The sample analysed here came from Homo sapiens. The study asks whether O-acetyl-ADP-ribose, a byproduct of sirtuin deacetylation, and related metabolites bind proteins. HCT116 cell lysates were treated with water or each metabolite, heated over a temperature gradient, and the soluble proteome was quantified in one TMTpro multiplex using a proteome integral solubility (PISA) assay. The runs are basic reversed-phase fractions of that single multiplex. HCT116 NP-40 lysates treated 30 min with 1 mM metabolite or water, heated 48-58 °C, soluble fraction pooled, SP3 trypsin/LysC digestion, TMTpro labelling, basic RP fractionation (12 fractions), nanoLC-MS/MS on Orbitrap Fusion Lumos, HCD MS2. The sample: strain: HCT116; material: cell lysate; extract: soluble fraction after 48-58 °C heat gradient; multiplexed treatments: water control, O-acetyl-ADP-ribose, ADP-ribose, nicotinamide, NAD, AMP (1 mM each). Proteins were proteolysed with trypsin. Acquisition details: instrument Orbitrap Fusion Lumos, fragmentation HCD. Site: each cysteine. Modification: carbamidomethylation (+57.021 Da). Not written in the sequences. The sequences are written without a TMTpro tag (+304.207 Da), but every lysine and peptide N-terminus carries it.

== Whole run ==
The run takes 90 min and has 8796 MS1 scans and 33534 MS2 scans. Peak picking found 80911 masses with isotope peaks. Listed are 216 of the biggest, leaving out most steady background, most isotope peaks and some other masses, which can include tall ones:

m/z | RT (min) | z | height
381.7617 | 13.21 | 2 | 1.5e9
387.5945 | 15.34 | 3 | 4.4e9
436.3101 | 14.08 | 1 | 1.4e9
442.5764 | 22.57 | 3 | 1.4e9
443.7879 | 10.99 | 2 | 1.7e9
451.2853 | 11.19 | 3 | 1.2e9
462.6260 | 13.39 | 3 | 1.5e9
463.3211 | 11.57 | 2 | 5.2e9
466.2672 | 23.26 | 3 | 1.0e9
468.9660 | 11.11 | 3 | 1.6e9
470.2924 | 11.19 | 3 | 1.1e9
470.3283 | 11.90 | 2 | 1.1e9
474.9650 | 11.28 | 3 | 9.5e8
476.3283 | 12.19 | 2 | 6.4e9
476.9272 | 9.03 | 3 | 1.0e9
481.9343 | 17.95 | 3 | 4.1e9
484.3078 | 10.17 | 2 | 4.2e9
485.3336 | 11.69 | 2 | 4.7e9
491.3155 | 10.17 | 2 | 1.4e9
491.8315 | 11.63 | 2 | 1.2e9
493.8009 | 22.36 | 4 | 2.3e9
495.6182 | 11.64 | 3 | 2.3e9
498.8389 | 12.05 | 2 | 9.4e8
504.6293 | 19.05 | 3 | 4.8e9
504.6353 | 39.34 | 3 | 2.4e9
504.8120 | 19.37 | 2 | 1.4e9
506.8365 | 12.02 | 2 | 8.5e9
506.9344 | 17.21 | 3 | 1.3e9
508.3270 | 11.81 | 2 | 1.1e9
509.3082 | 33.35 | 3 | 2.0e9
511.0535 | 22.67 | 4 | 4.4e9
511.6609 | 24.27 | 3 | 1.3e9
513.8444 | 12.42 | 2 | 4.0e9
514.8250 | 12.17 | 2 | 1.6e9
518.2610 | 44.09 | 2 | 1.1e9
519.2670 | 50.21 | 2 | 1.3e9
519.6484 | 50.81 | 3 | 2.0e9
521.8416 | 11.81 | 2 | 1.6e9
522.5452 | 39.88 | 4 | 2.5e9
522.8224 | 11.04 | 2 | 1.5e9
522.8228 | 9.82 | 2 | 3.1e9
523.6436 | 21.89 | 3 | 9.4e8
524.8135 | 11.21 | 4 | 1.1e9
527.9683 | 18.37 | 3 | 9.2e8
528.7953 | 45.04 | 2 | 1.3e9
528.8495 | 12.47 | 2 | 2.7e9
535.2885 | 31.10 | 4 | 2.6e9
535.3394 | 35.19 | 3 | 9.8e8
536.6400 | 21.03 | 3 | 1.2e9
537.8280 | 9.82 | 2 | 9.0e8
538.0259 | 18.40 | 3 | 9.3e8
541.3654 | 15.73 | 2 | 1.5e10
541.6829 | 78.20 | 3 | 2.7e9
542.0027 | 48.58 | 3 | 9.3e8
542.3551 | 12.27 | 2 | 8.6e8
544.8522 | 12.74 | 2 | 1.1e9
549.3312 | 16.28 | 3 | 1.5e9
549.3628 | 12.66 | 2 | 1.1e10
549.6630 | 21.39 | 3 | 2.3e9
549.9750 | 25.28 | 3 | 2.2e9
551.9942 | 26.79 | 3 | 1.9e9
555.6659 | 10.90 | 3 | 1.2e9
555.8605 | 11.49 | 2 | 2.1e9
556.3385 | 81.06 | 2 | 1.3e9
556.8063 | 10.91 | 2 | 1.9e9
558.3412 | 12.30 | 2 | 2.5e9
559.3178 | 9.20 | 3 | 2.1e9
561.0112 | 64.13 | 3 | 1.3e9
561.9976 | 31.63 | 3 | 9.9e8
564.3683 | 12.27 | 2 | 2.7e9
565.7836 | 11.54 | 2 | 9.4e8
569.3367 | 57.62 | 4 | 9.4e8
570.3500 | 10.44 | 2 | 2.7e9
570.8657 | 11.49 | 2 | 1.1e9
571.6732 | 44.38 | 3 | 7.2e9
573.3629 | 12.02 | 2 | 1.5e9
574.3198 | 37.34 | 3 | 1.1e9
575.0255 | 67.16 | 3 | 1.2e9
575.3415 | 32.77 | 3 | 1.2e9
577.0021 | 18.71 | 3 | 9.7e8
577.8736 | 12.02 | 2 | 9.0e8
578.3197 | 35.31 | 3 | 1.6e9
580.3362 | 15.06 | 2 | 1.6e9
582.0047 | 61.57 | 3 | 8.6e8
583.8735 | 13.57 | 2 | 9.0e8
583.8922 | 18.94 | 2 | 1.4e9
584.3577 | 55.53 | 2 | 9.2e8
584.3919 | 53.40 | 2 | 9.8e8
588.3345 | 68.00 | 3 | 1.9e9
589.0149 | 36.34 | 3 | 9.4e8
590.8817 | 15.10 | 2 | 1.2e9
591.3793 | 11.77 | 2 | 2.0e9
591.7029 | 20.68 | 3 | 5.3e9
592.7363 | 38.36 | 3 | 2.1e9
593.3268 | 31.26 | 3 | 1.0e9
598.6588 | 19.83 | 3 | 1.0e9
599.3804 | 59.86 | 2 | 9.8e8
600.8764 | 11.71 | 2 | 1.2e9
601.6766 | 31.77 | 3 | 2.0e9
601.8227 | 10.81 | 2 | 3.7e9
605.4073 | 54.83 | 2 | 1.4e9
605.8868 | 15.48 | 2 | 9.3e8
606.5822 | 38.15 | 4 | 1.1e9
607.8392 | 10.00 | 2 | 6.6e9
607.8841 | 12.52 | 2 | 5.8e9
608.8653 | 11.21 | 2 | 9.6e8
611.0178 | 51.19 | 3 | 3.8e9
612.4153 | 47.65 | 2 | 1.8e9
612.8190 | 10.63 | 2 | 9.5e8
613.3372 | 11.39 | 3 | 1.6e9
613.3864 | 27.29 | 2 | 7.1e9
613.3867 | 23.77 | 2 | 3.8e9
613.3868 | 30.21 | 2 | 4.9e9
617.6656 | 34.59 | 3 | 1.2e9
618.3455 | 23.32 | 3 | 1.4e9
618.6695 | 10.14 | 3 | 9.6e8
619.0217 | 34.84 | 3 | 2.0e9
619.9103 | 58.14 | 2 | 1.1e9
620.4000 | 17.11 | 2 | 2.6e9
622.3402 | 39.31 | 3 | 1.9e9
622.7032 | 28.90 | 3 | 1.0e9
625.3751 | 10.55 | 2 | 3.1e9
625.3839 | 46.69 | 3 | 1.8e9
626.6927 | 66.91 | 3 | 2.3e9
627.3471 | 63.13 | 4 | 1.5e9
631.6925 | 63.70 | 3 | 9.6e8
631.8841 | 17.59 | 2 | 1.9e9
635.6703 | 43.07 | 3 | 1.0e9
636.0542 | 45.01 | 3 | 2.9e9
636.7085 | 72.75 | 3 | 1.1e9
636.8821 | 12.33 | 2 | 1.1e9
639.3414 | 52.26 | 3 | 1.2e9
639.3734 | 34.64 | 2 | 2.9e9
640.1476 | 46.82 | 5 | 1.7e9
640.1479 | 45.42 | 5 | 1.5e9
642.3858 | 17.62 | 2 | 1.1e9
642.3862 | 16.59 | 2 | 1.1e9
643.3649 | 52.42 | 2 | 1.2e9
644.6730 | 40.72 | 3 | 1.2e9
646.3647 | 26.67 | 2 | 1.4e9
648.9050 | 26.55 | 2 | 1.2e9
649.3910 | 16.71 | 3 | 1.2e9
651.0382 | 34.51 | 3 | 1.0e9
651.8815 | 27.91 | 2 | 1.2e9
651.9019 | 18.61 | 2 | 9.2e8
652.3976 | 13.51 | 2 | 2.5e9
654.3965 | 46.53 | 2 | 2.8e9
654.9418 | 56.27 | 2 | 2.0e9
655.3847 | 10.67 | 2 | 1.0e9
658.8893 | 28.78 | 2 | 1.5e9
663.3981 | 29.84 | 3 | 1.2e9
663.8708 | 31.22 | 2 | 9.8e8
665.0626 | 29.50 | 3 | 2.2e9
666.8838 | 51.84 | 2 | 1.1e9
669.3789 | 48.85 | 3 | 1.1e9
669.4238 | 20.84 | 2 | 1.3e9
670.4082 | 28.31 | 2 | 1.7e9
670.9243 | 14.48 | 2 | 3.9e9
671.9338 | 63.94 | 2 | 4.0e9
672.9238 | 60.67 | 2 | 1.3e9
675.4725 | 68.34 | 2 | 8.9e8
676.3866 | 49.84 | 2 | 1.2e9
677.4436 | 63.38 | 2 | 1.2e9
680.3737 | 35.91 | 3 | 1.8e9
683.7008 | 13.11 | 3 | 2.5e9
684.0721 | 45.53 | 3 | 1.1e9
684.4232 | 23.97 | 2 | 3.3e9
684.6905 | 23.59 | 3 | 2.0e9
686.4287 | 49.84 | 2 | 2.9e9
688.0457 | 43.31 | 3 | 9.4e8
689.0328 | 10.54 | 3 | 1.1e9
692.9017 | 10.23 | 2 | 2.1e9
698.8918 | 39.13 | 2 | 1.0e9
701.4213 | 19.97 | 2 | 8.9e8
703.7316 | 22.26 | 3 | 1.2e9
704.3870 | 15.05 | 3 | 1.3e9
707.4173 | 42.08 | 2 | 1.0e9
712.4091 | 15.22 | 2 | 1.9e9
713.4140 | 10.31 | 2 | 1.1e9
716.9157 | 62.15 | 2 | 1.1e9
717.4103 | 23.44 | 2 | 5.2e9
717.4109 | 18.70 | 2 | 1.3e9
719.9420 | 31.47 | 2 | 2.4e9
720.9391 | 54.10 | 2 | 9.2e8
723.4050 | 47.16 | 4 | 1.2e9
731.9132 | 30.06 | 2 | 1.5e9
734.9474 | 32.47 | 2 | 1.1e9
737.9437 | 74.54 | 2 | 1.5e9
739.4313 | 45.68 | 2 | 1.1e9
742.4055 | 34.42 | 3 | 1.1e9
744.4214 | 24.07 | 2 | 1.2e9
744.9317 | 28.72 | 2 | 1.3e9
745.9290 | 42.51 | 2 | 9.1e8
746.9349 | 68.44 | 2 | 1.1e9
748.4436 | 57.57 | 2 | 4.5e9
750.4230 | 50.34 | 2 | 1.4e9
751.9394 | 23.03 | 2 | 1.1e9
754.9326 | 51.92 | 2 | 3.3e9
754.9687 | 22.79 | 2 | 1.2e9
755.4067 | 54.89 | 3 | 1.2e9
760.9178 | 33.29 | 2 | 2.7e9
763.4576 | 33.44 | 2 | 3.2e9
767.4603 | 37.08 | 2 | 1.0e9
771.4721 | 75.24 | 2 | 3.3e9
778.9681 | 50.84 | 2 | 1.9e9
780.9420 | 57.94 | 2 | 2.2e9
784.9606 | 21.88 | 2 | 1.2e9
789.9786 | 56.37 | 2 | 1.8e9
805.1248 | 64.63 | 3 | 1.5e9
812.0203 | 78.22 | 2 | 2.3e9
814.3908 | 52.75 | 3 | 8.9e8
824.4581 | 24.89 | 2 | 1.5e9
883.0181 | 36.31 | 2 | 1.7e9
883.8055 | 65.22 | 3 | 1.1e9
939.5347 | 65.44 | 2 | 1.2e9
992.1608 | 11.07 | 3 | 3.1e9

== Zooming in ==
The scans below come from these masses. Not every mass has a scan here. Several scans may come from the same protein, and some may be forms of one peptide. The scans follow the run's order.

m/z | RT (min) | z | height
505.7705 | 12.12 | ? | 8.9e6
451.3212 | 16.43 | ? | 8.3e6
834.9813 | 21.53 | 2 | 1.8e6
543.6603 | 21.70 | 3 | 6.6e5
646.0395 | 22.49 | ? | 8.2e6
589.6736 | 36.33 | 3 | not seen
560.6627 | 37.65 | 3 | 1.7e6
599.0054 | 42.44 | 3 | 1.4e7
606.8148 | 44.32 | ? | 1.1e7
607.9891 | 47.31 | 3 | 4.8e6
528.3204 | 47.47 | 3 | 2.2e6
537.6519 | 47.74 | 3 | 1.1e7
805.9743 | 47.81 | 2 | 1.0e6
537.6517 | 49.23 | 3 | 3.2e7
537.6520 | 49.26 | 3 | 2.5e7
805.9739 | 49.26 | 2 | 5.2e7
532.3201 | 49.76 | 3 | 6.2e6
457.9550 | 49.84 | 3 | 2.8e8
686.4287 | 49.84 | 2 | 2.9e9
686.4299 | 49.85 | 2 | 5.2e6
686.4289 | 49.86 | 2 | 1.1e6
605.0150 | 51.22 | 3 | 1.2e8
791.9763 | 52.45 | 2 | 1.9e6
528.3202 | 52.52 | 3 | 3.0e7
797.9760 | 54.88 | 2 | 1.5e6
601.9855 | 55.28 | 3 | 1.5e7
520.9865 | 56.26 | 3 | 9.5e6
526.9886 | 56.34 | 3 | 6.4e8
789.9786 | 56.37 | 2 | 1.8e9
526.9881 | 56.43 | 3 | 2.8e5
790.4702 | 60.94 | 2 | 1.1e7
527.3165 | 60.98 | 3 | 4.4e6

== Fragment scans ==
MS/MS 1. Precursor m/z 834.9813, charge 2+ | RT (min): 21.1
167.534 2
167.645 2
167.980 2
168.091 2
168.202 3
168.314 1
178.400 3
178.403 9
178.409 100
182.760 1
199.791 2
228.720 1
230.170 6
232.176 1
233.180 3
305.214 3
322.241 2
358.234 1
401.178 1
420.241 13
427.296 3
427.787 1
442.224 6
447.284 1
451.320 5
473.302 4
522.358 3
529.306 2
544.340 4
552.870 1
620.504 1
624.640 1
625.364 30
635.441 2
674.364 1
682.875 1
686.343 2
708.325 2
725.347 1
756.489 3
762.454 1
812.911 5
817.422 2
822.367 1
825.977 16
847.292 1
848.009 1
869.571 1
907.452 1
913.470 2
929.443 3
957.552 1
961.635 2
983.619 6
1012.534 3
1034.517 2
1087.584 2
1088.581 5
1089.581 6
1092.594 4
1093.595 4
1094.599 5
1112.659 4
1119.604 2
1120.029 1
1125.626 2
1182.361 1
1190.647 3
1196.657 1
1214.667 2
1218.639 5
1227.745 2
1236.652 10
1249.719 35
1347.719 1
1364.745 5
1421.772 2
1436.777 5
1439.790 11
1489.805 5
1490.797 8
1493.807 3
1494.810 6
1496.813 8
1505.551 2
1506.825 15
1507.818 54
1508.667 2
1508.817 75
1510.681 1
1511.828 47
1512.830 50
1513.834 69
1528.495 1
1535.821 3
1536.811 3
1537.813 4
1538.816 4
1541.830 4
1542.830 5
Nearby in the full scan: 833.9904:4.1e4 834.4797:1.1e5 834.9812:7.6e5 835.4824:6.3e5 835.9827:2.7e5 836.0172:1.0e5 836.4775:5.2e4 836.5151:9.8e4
Ions assigned: none
Leading candidate: unknown

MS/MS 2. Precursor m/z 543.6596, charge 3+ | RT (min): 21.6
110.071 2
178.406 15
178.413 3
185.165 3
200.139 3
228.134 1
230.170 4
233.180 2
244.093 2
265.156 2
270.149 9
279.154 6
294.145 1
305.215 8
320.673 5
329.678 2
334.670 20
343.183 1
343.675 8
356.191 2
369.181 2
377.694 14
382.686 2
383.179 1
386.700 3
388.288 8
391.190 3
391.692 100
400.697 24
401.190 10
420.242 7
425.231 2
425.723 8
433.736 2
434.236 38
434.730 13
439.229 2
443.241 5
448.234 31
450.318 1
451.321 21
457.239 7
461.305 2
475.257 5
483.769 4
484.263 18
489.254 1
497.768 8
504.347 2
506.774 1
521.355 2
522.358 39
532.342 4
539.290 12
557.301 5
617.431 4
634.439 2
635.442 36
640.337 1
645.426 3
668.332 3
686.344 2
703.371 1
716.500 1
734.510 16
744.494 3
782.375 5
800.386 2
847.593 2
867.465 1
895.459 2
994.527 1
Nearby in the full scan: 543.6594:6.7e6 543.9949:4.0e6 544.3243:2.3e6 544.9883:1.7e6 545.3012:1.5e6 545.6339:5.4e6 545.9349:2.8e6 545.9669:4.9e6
Ions assigned: none
Leading candidate: unknown

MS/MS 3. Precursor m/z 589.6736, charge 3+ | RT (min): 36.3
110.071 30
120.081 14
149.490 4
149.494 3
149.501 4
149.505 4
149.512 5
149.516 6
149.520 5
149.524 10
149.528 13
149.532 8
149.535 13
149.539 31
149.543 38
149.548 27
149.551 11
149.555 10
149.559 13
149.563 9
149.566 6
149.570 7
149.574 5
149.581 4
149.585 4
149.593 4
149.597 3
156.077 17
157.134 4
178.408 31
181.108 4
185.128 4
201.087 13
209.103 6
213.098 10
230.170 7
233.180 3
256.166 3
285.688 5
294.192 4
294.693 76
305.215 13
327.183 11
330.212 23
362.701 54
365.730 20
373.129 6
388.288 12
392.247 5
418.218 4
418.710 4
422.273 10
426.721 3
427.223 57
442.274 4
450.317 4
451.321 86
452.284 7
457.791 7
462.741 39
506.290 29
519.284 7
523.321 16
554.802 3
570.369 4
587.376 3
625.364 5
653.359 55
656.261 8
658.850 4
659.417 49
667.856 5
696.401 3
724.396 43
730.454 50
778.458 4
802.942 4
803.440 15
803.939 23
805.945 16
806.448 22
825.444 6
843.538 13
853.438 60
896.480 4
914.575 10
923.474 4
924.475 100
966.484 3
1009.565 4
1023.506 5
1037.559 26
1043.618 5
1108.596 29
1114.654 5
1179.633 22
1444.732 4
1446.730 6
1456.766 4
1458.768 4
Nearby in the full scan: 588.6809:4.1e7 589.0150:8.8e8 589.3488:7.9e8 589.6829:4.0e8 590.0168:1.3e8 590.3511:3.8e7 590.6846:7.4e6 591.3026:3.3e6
Ions assigned: 451.321: y1+ +K; 294.693: y2++ +H; 659.417: y3+ +A; 330.212: y3++; 730.454: y4+ +A; 365.730: y4++; 843.538: y5+ +L; 422.273: y5++; 914.575: y6+ +A; 457.791: y6++; 1043.618: y7+ +E; 1114.654: y8+ +A; 392.247: b1+ +S; 506.290: b2+ +N; 653.359: b3+ +F; 724.396: b4+ +A; 853.438: b5+ +E; 924.475: b6+ +A; 1037.559: b7+ +L; 1108.596: b8+ +A; 1179.633: b9+ +A; 658.850: b10++ +H; 570.369: y2-H2O+; 625.364: a3+; 696.401: a4+; 825.444: a5+; 896.480: a6+; 1009.565: a7+; 157.134: AL-CO internal; 181.108: AH-CO internal; 185.128: AL internal; 201.087: AE internal; 209.103: AH internal; 256.166: ALA internal; 110.071: H immonium; 120.081: F immonium; 305.215: tag ion
Leading candidate: SNFAEALAAHK (0.99)
Source protein: Protein disulfide-isomerase (P4HB, P07237)

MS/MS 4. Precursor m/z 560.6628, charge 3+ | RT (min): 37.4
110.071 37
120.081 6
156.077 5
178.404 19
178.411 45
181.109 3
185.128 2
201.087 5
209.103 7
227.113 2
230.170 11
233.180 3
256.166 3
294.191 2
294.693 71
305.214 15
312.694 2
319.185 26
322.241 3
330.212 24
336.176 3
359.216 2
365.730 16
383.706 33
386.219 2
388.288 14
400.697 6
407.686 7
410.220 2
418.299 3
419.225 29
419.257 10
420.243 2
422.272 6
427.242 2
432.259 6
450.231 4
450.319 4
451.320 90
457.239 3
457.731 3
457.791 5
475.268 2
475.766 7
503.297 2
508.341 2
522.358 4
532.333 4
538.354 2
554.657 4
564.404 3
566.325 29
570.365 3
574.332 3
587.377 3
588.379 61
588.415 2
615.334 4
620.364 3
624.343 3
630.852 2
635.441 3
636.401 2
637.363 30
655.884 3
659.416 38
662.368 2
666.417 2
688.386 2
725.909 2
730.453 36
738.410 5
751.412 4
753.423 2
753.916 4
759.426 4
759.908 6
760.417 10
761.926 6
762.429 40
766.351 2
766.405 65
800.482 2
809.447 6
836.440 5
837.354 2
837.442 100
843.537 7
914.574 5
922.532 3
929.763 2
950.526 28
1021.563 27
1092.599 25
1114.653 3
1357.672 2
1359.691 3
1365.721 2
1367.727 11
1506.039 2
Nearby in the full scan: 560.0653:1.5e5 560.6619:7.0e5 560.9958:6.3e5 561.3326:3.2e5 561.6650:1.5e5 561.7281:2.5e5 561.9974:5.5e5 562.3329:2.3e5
Relative to scan 3, the neutral mass is about 87.03 Da lighter. Recurring here: that scan's y3++, y4+, y4++, y5+, y5++, y6+, y6++ and y8+. Shifted by that mass: scan 3's b2+ to 419.257 (b1+ here), b3+ to 566.325 (b2+ here), b4+ to 637.363 (b3+ here), b5+ to 766.405 (b4+ here), b6+ to 837.442 (b5+ here).
Ions assigned: 451.320: y1+ +K; 588.379: y2+ +H; 294.693: y2++; 659.416: y3+ +A; 330.212: y3++; 730.453: y4+ +A; 365.730: y4++; 843.537: y5+ +L; 422.272: y5++; 914.574: y6+ +A; 457.791: y6++; 1114.653: y8+ +AE; 419.257: b1+ +N; 566.325: b2+ +F; 637.363: b3+ +A; 766.405: b4+ +E; 837.442: b5+ +A; 950.526: b6+ +L; 1021.563: b7+ +A; 1092.599: b8+ +A; 615.334: b9++ +H; 570.365: y2-H2O+; 738.410: a4+; 809.447: a5+; 922.532: a6+; 554.657: p-H2O+++; 181.109: AH-CO internal; 185.128: AL internal; 201.087: AE internal; 209.103: AH internal; 256.166: ALA internal; 110.071: H immonium; 120.081: F immonium; 305.214: tag ion
Leading candidate: NFAEALAAHK (0.99)
Source protein: Protein disulfide-isomerase (P4HB, P07237)

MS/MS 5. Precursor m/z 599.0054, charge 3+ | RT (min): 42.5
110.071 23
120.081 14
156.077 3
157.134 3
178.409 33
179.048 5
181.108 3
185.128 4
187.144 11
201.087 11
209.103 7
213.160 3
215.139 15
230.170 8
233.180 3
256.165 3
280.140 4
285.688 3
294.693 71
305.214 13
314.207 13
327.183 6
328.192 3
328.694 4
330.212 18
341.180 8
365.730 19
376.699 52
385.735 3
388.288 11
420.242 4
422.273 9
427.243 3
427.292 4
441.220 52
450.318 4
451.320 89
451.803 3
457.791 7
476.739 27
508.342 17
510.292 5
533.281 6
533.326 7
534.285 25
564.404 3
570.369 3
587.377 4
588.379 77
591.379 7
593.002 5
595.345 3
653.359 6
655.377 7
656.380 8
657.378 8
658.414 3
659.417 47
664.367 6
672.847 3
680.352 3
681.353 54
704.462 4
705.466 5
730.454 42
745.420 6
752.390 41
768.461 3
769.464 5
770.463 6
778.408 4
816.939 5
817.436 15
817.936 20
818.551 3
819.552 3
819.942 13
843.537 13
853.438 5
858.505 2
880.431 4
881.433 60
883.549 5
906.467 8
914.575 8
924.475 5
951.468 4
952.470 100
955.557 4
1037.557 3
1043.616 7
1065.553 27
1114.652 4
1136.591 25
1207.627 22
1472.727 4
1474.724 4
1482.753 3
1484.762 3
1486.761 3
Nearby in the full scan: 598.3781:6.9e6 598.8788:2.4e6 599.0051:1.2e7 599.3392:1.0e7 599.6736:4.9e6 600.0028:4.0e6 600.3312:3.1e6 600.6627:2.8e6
Relative to scan 3, the neutral mass is about 28.00 Da heavier. The peaks in common include scan 3's y4+, y4++, y5+, y5++, y6+, y6++, y7+ and y8+. Moved by the same mass: that scan's b1+ to 420.242, b2+ to 534.285, b3+ to 681.353, b4+ to 752.390, b5+ to 881.433.
Ions assigned: 451.320: y1+ +K; 588.379: y2+ +H; 294.693: y2++; 659.417: y3+ +A; 330.212: y3++; 730.454: y4+ +A; 365.730: y4++; 843.537: y5+ +L; 422.273: y5++; 914.575: y6+ +A; 457.791: y6++; 1043.616: y7+ +E; 1114.652: y8+ +A; 420.242: b1+ +S(fo); 534.285: b2+ +N; 681.353: b3+ +F; 752.390: b4+ +A; 881.433: b5+ +E; 952.470: b6+ +A; 1065.553: b7+ +L; 1136.591: b8+ +A; 1207.627: b9+ +A; 672.847: b10++ +H; 570.369: y2-H2O+; 653.359: a3+; 853.438: a5+; 924.475: a6+; 1037.557: a7+; 593.002: p-H2O+++; 157.134: AL-CO internal; 181.108: AH-CO internal; 185.128: AL internal; 201.087: AE internal; 209.103: AH internal; 256.165: ALA internal; 280.140: AAH internal; 110.071: H immonium; 120.081: F immonium; 305.214: tag ion
Leading candidate: S(fo)NFAEALAAHK (0.90)
Source protein: Protein disulfide-isomerase (P4HB, P07237)

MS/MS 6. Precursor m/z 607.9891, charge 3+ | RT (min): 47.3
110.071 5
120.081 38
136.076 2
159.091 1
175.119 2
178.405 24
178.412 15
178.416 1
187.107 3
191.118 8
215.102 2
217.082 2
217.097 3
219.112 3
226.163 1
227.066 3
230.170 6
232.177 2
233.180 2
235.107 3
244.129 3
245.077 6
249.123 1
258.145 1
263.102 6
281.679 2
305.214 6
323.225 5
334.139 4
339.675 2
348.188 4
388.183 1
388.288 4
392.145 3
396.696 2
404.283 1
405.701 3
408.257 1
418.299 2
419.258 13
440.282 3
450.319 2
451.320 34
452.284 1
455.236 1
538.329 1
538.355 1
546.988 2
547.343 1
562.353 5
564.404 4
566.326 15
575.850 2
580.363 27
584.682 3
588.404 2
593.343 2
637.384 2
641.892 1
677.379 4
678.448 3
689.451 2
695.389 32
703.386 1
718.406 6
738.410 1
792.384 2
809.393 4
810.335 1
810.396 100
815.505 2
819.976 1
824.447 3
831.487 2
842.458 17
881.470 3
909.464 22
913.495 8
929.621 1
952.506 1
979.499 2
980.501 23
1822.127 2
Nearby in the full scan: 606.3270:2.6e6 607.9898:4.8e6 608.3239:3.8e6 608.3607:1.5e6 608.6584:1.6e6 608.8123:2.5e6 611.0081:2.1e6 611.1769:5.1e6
Ions assigned: 451.320: y1+ +K; 226.163: y1++; 580.363: y2+ +E; 695.389: y3+ +D; 842.458: y4+ +F; 913.495: y5+ +A; 419.258: b1+ +N; 566.326: b2+ +F; 810.396: b4+ +ED; 909.464: b5+ +V; 980.501: b6+ +A; 562.353: y2-H2O+; 281.679: y2-H2O++; 677.379: y3-H2O+; 824.447: y4-H2O+; 792.384: b4-H2O+; 538.329: a2+; 881.470: a5+; 952.506: a6+; 187.107: DV-CO internal; 191.118: AF-CO internal; 215.102: DV internal; 217.082: ED-CO internal; 219.112: AF internal; 227.066: ED-H2O internal; 235.107: FD-CO internal; 245.077: ED internal; 263.102: FD internal; 334.139: AFD internal; 392.145: FED internal; 120.081: F immonium; 305.214: tag ion
Leading candidate: NFEDVAFDEK (0.99)
Source protein: Protein disulfide-isomerase (P4HB, P07237)

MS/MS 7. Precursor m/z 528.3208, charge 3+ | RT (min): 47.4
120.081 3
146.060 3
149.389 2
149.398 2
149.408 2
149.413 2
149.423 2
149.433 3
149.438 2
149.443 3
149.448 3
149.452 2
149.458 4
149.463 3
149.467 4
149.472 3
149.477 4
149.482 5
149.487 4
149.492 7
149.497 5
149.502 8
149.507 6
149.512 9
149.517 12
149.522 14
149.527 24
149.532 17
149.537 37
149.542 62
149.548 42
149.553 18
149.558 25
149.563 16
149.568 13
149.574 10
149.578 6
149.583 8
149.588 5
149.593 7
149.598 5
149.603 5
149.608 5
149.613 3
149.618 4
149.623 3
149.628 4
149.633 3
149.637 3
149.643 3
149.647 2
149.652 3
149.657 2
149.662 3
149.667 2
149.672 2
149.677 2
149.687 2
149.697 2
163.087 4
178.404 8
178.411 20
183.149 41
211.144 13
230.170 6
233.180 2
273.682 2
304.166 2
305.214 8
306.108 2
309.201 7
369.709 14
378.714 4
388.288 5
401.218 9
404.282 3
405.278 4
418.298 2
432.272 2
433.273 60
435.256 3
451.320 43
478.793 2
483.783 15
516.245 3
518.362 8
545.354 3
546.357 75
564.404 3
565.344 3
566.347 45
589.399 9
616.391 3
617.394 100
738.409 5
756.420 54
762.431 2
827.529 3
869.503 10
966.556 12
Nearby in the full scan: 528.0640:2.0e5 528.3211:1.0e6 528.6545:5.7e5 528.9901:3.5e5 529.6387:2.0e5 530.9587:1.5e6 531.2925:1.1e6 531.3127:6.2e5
Ions assigned: 451.320: y1+ +K; 566.347: y2+ +D; 756.420: y3+ +W(kyn); 378.714: y3++; 869.503: y4+ +I; 435.256: y4++; 966.556: y5+ +P; 483.783: y5++; 433.273: b1+ +Q; 546.357: b2+ +L; 617.394: b3+ +A; 827.529: b5+ +PI; 738.409: y3-H2O+; 369.709: y3-H2O++; 405.278: a1+; 518.362: a2+; 589.399: a3+; 183.149: PI-CO internal; 211.144: PI internal; 304.166: IW(kyn) internal; 306.108: W(kyn)D internal; 401.218: PIW(kyn) internal; 516.245: PIW(kyn)D internal; 305.214: tag ion
Leading candidate: QLAPIW(kyn)DK (0.90)
Source protein: Protein disulfide-isomerase (P4HB, P07237)

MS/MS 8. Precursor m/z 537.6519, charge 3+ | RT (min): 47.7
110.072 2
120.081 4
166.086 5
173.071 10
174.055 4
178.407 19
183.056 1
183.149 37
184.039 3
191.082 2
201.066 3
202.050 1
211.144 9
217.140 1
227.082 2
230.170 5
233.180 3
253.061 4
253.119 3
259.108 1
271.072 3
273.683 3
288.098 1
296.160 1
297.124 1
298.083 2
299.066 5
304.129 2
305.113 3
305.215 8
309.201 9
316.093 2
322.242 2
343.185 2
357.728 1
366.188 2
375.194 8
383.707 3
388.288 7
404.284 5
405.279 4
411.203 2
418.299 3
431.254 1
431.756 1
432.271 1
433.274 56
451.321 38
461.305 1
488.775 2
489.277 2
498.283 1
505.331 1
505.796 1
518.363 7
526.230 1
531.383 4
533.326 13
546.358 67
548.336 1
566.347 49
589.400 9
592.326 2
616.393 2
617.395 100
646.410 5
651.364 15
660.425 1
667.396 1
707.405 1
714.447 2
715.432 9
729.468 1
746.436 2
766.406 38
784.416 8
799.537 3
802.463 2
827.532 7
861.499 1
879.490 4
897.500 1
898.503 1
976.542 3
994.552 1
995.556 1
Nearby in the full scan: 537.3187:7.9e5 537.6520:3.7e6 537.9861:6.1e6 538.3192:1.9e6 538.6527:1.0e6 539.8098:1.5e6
Relative to scan 7, this peptide measures about 27.99 Da heavier. The peaks in common include scan 7's b1+, b2+, b3+, b5+, y1+ and y2+. Shifted by that mass: scan 7's y3+ to 784.416, y4+ to 897.500, y5+ to 994.552.
Ions assigned: 451.321: y1+ +K; 566.347: y2+ +D; 784.416: y3+ +W(diox); 897.500: y4+ +I; 994.552: y5+ +P; 433.274: b1+ +Q; 546.358: b2+ +L; 617.395: b3+ +A; 714.447: b4+ +P; 827.532: b5+ +I; 548.336: y2-H2O+; 766.406: y3-H2O+; 383.707: y3-H2O++; 879.490: y4-H2O+; 976.542: y5-H2O+; 488.775: y5-H2O++; 405.279: a1+; 518.363: a2+; 589.400: a3+; 799.537: a5+; 183.149: PI-CO internal; 211.144: PI internal; 305.215: tag ion; 489.277: y5-H2O++ M+1; 898.503: y4+ M+1; 995.556: y5+ M+1
Leading candidate: QLAPIW(diox)DK (0.90)
Source protein: Protein disulfide-isomerase (P4HB, P07237)

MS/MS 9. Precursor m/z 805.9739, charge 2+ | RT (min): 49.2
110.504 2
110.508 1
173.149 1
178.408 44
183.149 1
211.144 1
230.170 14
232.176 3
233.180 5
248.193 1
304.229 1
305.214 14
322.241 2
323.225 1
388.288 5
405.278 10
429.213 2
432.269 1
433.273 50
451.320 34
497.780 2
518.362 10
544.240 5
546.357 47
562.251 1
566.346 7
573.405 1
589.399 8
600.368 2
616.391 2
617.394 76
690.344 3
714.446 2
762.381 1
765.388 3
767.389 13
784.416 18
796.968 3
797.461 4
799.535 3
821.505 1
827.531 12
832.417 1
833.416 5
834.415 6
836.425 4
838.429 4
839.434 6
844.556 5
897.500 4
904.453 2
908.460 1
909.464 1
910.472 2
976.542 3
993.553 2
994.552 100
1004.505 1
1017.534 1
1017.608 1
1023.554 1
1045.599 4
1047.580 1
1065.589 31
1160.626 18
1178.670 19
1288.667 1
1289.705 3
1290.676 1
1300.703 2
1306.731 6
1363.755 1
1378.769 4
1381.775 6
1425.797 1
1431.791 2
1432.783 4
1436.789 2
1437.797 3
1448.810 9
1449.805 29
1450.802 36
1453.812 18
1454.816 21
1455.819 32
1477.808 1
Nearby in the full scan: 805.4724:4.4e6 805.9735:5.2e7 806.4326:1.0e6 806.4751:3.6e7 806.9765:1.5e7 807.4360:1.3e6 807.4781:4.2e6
Same neutral mass as scan 8, in a different charge state, but 2 min later. Recurring here: scan 8's b3+, b4+, b5+, y1+, y2+, y3+, y4+ and y5+.
Ions assigned: 451.320: y1+ +K; 566.346: y2+ +D; 784.416: y3+ +W(diox); 897.500: y4+ +I; 994.552: y5+ +P; 497.780: y5++; 1065.589: y6+ +A; 1178.670: y7+ +L; 433.273: b1+ +Q; 546.357: b2+ +L; 617.394: b3+ +A; 714.446: b4+ +P; 827.531: b5+ +I; 1045.599: b6+ +W(diox); 1160.626: b7+ +D; 767.389: y3-NH3+; 976.542: y5-H2O+; 1047.580: y6-H2O+; 600.368: b3-NH3+; 405.278: a1+; 518.362: a2+; 589.399: a3+; 799.535: a5+; 1017.608: a6+; 796.968: p-H2O++; 797.461: p-NH3++; 183.149: PI-CO internal; 211.144: PI internal; 429.213: PIW(diox) internal; 544.240: PIW(diox)D internal; 305.214: tag ion
Leading candidate: QLAPIW(diox)DK (0.90)
Source protein: Protein disulfide-isomerase (P4HB, P07237)

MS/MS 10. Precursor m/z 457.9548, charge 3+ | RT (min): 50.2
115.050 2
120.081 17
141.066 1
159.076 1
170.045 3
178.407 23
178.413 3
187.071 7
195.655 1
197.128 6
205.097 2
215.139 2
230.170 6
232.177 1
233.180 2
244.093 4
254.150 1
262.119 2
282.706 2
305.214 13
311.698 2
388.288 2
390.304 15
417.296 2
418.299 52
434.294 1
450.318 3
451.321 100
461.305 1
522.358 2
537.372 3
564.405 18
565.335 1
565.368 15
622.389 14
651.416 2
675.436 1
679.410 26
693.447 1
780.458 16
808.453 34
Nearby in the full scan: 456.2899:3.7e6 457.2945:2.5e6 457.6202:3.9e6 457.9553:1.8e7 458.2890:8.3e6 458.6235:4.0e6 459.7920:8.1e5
Ions assigned: 451.321: y1+ +K; 564.405: y2+ +I; 282.706: y2++; 693.447: y3+ +E; 418.299: b1+ +I; 565.368: b2+ +F; 622.389: b3+ +G; 679.410: b4+ +G; 808.453: b5+ +E; 434.294: y1-NH3+; 675.436: y3-H2O+; 390.304: a1+; 537.372: a2+; 651.416: a4+; 780.458: a5+; 115.050: GG internal; 159.076: GE-CO internal; 187.071: GE internal; 205.097: FG internal; 244.093: GGE internal; 262.119: FGG internal; 120.081: F immonium; 305.214: tag ion
Leading candidate: IFGGEIK (0.99)
Source protein: Protein disulfide-isomerase (P4HB, P07237)

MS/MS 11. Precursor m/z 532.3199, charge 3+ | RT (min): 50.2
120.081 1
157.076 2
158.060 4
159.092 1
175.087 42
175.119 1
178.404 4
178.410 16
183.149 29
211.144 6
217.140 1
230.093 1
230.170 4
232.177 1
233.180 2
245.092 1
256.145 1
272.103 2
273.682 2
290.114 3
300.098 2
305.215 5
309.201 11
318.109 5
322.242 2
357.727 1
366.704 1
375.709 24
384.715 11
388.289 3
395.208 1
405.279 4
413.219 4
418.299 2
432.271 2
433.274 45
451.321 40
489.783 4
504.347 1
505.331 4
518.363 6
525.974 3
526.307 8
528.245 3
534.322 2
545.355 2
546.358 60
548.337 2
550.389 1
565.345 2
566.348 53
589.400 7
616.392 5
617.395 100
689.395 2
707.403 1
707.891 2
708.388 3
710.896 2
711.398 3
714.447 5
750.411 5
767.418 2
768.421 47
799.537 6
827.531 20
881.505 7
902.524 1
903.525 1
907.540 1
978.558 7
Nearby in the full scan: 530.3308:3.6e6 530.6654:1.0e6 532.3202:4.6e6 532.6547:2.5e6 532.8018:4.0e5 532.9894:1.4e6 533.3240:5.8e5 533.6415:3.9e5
Compared with scan 7, the neutral mass is about 12.00 Da heavier. The peaks in common include scan 7's b1+, b2+, b3+, b5+, y1+ and y2+. Shifted by that mass, divided by the ion's charge: scan 7's y3+ to 768.421, y3++ to 384.715, y4+ to 881.505, y5+ to 978.558, y5++ to 489.783.
Ions assigned: 451.321: y1+ +K; 566.348: y2+ +D; 768.421: y3+ +W(ox); 384.715: y3++; 881.505: y4+ +I; 978.558: y5+ +P; 489.783: y5++; 433.274: b1+ +Q; 546.358: b2+ +L; 617.395: b3+ +A; 714.447: b4+ +P; 827.531: b5+ +I; 548.337: y2-H2O+; 750.411: y3-H2O+; 375.709: y3-H2O++; 405.279: a1+; 518.363: a2+; 589.400: a3+; 799.537: a5+; 183.149: PI-CO internal; 211.144: PI internal; 290.114: W(ox)D-CO internal; 318.109: W(ox)D internal; 413.219: PIW(ox) internal; 528.245: PIW(ox)D internal; 159.092: W immonium; 305.215: tag ion
Leading candidate: QLAPIW(ox)DK (0.90)
Source protein: Protein disulfide-isomerase (P4HB, P07237)

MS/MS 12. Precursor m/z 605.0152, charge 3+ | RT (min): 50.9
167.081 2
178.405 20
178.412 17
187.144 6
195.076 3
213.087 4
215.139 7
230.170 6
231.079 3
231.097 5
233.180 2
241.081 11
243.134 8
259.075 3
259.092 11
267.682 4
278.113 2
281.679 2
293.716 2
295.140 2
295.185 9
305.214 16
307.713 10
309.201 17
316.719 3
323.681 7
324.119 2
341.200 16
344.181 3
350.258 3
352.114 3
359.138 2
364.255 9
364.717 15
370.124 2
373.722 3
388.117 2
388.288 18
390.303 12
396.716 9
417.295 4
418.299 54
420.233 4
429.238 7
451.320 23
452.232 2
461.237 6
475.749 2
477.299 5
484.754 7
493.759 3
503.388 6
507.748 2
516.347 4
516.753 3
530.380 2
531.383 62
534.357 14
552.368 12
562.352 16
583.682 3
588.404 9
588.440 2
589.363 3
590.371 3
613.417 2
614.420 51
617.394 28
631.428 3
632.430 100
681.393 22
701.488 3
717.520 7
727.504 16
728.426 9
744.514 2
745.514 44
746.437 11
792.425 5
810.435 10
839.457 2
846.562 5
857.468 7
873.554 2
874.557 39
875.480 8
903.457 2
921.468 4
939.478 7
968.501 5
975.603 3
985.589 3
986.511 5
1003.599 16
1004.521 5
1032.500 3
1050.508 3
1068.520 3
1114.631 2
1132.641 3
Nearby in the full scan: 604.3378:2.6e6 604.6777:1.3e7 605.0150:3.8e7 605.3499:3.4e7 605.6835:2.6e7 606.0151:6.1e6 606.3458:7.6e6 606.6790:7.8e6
Ions assigned: 451.320: y1+ +K; 534.357: y2+ +T(-h2o); 267.682: y2++; 681.393: y3+ +M(ox); 341.200: y3++; 810.435: y4+ +E; 939.478: y5+ +E; 1068.520: y6+ +E; 418.299: b1+ +L; 531.383: b2+ +I; 632.430: b3+ +T; 745.514: b4+ +L; 874.557: b5+ +E; 1003.599: b6+ +E; 1132.641: b7+ +E; 516.347: y2-H2O+; 617.394: y3-CH4SO+; 309.201: y3-CH4SO++; 746.437: y4-CH4SO+; 792.425: y4-H2O+; 396.716: y4-H2O++; 875.480: y5-CH4SO+; 921.468: y5-H2O+; 461.237: y5-H2O++; 1004.521: y6-CH4SO+; 1050.508: y6-H2O+; 614.420: b3-H2O+; 727.504: b4-H2O+; 985.589: b6-H2O+; 1114.631: b7-H2O+; 390.303: a1+; 503.388: a2+; 717.520: a4+; 846.562: a5+; 975.603: a6+; 583.682: p-CH4SO+++; 187.144: IT-CO internal; 215.139: IT internal; 231.079: M(ox)T(-h2o) internal; 231.097: EE-CO internal; 241.081: EE-H2O internal; 243.134: LE internal; 259.092: EE internal; 344.181: TLE internal; 305.214: tag ion
Leading candidate: LITLEEEM(ox)T(-h2o)K (0.90)
Source protein: Protein disulfide-isomerase (P4HB, P07237)

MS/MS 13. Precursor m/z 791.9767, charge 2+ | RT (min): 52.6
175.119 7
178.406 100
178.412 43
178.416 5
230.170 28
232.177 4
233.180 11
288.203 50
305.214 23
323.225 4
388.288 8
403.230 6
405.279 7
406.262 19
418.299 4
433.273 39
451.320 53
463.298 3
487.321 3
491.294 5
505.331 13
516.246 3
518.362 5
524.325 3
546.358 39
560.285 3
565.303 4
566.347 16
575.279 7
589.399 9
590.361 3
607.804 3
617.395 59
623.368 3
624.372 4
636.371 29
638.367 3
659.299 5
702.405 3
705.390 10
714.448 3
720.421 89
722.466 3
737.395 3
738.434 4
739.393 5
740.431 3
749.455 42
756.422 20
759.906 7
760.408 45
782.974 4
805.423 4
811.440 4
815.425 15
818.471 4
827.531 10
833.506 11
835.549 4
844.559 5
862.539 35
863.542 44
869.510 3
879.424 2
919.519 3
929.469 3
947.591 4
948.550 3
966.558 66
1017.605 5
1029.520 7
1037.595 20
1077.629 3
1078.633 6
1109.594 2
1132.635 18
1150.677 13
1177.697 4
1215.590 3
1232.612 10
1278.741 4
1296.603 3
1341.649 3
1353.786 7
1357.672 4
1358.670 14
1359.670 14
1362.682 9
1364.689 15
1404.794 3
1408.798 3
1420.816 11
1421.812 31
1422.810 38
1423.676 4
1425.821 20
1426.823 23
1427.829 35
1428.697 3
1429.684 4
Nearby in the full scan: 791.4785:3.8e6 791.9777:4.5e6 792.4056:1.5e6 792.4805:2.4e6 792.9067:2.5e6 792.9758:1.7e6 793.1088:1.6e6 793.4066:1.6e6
The same neutral mass as scan 7, in a different charge state, but 5 min later. Shared peaks include scan 7's b2+, b3+, b5+, y1+, y2+, y3+, y4+ and y5+.
Ions assigned: 451.320: y1+ +K; 566.347: y2+ +D; 756.422: y3+ +W(kyn); 869.510: y4+ +I; 966.558: y5+ +P; 1037.595: y6+ +A; 1150.677: y7+ +L; 433.273: b1+ +Q; 546.358: b2+ +L; 617.395: b3+ +A; 714.448: b4+ +P; 827.531: b5+ +I; 1017.605: b6+ +W(kyn); 1132.635: b7+ +D; 739.393: y3-NH3+; 948.550: y5-H2O+; 405.279: a1+; 518.362: a2+; 589.399: a3+; 782.974: p-H2O++; 516.246: PIW(kyn)D internal; 305.214: tag ion
Leading candidate: QLAPIW(kyn)DK (0.90)
Source protein: Protein disulfide-isomerase (P4HB, P07237)

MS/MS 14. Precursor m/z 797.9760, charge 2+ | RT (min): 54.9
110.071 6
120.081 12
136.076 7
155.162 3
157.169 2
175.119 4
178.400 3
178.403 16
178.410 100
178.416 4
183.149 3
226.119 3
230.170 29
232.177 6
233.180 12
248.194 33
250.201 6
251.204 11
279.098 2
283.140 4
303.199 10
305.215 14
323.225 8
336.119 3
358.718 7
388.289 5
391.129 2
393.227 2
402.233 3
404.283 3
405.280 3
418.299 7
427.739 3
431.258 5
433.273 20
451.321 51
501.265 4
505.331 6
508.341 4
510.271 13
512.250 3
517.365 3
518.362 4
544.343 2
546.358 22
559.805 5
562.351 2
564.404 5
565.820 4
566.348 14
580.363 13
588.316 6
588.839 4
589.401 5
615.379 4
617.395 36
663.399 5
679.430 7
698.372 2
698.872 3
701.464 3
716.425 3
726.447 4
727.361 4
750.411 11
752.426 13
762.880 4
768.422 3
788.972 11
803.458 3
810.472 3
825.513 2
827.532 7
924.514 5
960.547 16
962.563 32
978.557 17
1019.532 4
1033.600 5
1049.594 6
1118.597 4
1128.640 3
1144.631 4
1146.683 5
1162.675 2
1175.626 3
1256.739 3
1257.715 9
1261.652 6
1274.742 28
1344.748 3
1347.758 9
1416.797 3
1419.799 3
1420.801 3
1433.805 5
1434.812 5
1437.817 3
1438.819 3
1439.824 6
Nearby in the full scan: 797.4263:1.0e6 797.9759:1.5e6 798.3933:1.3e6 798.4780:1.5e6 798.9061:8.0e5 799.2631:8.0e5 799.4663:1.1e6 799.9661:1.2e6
The same neutral mass as scan 11, at another charge, but 5 min later. The peaks in common include that scan's b1+, b2+, b3+, b5+, y1+, y2+, y3+ and y5+.
Ions assigned: 451.321: y1+ +K; 566.348: y2+ +D; 768.422: y3+ +W(ox); 978.557: y5+ +PI; 1049.594: y6+ +A; 1162.675: y7+ +L; 433.273: b1+ +Q; 546.358: b2+ +L; 617.395: b3+ +A; 827.532: b5+ +PI; 1144.631: b7+ +W(ox)D; 750.411: y3-H2O+; 960.547: y5-H2O+; 405.280: a1+; 518.362: a2+; 589.401: a3+; 788.972: p-H2O++; 305.215: tag ion
Leading candidate: QLAPIW(ox)DK (0.75) / other (0.25)
Source protein: Protein disulfide-isomerase (P4HB, P07237), if the peptide is right

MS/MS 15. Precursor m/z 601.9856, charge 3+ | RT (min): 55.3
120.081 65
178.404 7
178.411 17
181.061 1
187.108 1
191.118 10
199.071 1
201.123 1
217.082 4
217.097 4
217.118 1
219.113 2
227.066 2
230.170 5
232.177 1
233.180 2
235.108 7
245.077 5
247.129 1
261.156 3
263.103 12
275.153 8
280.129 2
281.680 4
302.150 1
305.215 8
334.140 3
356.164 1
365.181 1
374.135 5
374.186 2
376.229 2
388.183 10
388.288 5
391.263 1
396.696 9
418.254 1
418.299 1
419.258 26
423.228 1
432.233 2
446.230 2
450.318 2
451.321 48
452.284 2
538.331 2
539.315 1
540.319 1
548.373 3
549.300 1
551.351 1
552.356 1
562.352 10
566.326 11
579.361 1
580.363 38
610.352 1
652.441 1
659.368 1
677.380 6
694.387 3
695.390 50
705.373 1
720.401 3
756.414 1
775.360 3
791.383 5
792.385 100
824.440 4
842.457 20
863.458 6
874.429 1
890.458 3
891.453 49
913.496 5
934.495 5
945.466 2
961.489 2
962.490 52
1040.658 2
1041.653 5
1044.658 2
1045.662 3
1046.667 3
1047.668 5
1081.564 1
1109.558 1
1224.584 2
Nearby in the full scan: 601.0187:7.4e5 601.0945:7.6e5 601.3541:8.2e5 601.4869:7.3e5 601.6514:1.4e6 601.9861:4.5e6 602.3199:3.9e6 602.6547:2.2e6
Compared with scan 6, this peptide measures about 18.01 Da lighter. Recurring here: scan 6's b1+, b2+, y1+, y2+, y3+, y4+ and y5+. Moved by the same mass: scan 6's b4+ to 792.385, b5+ to 891.453, b6+ to 962.490.
Ions assigned: 451.321: y1+ +K; 580.363: y2+ +E; 695.390: y3+ +D; 842.457: y4+ +F; 913.496: y5+ +A; 419.258: b1+ +N; 566.326: b2+ +F; 792.385: b4+ +ED(-h2o); 891.453: b5+ +V; 962.490: b6+ +A; 1109.558: b7+ +F; 1224.584: b8+ +D; 562.352: y2-H2O+; 281.680: y2-H2O++; 677.380: y3-H2O+; 824.440: y4-H2O+; 549.300: b2-NH3+; 775.360: b4-NH3+; 874.429: b5-NH3+; 945.466: b6-NH3+; 391.263: a1+; 538.331: a2+; 863.458: a5+; 934.495: a6+; 1081.564: a7+; 191.118: AF-CO internal; 199.071: ED(-h2o)-CO internal; 217.082: DE-CO internal; 219.113: AF internal; 227.066: ED(-h2o) internal; 235.108: FD-CO internal; 245.077: DE internal; 263.103: FD internal; 334.140: AFD internal; 374.135: FED(-h2o) internal; 120.081: F immonium; 305.215: tag ion
Leading candidate: NFED(-h2o)VAFDEK (0.55) / NFE(-h2o)DVAFDEK (0.35)
Source protein: Protein disulfide-isomerase (P4HB, P07237)

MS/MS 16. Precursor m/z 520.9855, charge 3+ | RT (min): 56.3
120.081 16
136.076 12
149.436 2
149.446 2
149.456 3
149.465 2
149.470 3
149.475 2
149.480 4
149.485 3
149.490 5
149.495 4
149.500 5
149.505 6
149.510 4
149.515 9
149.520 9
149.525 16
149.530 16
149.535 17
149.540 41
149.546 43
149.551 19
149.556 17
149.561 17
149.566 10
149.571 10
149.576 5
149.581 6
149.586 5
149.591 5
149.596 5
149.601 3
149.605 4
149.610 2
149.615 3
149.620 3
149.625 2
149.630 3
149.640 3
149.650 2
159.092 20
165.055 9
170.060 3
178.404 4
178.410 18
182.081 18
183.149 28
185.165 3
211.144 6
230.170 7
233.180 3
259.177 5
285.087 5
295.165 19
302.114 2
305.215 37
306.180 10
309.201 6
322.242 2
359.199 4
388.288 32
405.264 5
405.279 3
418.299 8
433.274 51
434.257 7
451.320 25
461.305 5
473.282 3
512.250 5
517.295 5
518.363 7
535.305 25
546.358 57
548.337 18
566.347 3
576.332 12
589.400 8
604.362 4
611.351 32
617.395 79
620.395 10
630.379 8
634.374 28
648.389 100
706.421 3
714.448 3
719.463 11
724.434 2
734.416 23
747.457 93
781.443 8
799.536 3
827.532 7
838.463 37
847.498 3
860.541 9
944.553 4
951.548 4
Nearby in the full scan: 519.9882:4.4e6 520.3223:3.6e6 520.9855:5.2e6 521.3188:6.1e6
Compared with scan 13, the neutral mass is about 22.00 Da lighter. The peaks in common include scan 13's b1+, b2+, b3+, b4+, b5+ and y1+. Shifted by that mass: that scan's y3+ to 734.416, y4+ to 847.498, y5+ to 944.553.
Ions assigned: 451.320: y1+ +K; 548.337: y2+ +D(-h2o); 734.416: y3+ +W; 847.498: y4+ +I; 944.553: y5+ +P; 433.274: b1+ +Q; 546.358: b2+ +L; 617.395: b3+ +A; 714.448: b4+ +P; 827.532: b5+ +I; 359.199: y3-NH3++; 405.279: a1+; 518.363: a2+; 589.400: a3+; 799.536: a5+; 159.092: W immonium; 305.215: tag ion
Leading candidate: QLAPIWD(-h2o)K (0.90)
Source protein: Protein disulfide-isomerase (P4HB, P07237)

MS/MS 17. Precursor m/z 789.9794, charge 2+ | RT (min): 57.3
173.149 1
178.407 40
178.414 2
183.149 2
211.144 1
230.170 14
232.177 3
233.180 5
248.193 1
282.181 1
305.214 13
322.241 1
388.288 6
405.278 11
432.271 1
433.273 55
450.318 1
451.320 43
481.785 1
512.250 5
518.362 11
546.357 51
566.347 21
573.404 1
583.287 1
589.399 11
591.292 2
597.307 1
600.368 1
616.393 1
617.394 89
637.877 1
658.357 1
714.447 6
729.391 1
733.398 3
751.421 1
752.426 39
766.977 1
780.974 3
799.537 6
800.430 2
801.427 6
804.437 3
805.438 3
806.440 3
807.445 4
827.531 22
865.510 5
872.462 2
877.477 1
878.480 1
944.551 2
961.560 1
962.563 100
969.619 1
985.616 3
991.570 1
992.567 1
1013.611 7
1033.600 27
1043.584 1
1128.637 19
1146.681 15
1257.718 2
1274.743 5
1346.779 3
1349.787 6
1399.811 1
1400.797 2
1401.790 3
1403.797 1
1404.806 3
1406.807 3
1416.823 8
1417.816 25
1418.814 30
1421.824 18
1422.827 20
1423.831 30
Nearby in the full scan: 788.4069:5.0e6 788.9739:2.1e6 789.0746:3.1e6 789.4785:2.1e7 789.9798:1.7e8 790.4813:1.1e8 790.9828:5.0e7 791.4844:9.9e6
Against scan 13, this peptide measures about 3.99 Da lighter. The peaks in common include that scan's b1+, b2+, b3+, b4+, b5+, y1+ and y2+. Shifted by that mass: that scan's b6+ to 1013.611, b7+ to 1128.637, y3+ to 752.426, y4+ to 865.510, y5+ to 962.563.
Ions assigned: 451.320: y1+ +K; 566.347: y2+ +D; 752.426: y3+ +W; 865.510: y4+ +I; 962.563: y5+ +P; 481.785: y5++; 1033.600: y6+ +A; 1146.681: y7+ +L; 433.273: b1+ +Q; 546.357: b2+ +L; 617.394: b3+ +A; 714.447: b4+ +P; 827.531: b5+ +I; 1013.611: b6+ +W; 1128.637: b7+ +D; 944.551: y5-H2O+; 600.368: b3-NH3+; 405.278: a1+; 518.362: a2+; 589.399: a3+; 799.537: a5+; 985.616: a6+; 780.974: p-H2O++; 183.149: PI-CO internal; 211.144: PI internal; 282.181: LAP internal; 512.250: PIWD internal; 305.214: tag ion
Leading candidate: QLAPIWDK (0.99)
Source protein: Protein disulfide-isomerase (P4HB, P07237)

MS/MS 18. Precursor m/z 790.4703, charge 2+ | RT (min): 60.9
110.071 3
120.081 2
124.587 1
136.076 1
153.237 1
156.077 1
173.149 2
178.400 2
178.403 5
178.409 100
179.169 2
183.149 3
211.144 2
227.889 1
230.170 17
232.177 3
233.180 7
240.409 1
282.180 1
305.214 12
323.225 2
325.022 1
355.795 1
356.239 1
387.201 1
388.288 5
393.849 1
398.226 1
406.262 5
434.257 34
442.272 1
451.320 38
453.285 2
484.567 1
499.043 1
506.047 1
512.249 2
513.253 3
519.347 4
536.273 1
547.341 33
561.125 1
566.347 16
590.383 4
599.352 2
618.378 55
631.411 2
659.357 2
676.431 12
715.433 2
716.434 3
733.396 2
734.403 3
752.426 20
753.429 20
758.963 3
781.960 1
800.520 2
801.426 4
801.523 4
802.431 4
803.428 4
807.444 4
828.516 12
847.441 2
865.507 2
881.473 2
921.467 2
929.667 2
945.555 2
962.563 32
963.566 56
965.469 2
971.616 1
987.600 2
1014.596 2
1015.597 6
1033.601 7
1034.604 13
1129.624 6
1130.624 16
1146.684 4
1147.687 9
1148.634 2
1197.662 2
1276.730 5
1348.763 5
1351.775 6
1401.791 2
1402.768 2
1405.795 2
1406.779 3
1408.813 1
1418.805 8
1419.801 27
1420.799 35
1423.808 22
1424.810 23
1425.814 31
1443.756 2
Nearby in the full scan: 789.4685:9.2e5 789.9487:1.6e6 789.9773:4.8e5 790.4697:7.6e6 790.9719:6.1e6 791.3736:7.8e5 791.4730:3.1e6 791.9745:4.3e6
Against scan 17, this peptide measures about 0.98 Da heavier. Shared peaks include scan 17's y1+, y2+, y3+, y4+, y5+, y6+ and y7+. Shifted by that mass: that scan's b1+ to 434.257, b2+ to 547.341, b3+ to 618.378, b4+ to 715.433, b5+ to 828.516.
Ions assigned: 451.320: y1+ +K; 566.347: y2+ +D; 752.426: y3+ +W; 865.507: y4+ +I; 962.563: y5+ +P; 1033.601: y6+ +A; 1146.684: y7+ +L; 434.257: b1+ +Q(deam); 547.341: b2+ +L; 618.378: b3+ +A; 715.433: b4+ +P; 828.516: b5+ +I; 1014.596: b6+ +W; 1129.624: b7+ +D; 1015.597: y6-H2O+; 406.262: a1+; 519.347: a2+; 590.383: a3+; 800.520: a5+; 781.960: p-NH3++; 282.180: LAP internal; 512.249: PIWD internal; 305.214: tag ion
Leading candidate: Q(deam)LAPIWDK (0.99)
Source protein: Protein disulfide-isomerase (P4HB, P07237)

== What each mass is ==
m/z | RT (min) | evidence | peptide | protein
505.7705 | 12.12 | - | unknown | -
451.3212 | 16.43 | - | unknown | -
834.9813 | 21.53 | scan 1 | unknown | -
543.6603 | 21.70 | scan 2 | unknown | -
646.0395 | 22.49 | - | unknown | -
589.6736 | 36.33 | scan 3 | SNFAEALAAHK | P4HB
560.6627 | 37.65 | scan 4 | NFAEALAAHK | P4HB
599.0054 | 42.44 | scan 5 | S(fo)NFAEALAAHK | P4HB
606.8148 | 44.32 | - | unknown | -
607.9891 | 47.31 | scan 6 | NFEDVAFDEK | P4HB
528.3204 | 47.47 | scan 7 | QLAPIW(kyn)DK | P4HB
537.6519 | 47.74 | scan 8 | QLAPIW(diox)DK | P4HB
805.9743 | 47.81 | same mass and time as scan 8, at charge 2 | QLAPIW(diox)DK | P4HB
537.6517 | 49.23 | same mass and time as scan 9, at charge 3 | QLAPIW(diox)DK | P4HB
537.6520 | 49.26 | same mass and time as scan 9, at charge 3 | QLAPIW(diox)DK | P4HB
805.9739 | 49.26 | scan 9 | QLAPIW(diox)DK | P4HB
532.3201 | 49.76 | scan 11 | QLAPIW(ox)DK | P4HB
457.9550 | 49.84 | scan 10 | IFGGEIK | P4HB
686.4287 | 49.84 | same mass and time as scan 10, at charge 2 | IFGGEIK | P4HB
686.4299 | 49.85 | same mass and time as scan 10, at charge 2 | IFGGEIK | P4HB
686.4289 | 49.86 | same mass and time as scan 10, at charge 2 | IFGGEIK | P4HB
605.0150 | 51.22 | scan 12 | LITLEEEM(ox)T(-h2o)K | P4HB
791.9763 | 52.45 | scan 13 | QLAPIW(kyn)DK | P4HB
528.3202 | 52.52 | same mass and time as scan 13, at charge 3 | QLAPIW(kyn)DK | P4HB
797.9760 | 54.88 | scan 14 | QLAPIW(ox)DK (uncertain) | P4HB, if the peptide is right
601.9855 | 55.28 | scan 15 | NFED(-h2o)VAFDEK (site uncertain) | P4HB
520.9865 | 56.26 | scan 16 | QLAPIWD(-h2o)K | P4HB
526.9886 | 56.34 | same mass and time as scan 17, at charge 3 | QLAPIWDK | P4HB
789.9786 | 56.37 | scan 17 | QLAPIWDK | P4HB
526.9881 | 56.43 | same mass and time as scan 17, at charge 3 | QLAPIWDK | P4HB
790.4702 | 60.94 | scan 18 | Q(deam)LAPIWDK | P4HB
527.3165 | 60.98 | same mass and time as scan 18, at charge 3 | Q(deam)LAPIWDK | P4HB

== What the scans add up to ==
- Scans 3, 4, 5, 6, 7, 8, 9, 10, 11, 12, 13, 15, 16, 17 and 18: 6 peptides of Protein disulfide-isomerase (P4HB, P07237). These scans cover residues 32-42, 248-254, 317-326, 376-385 and 402-409 of its 508 residues. Scan 14 may belong here too.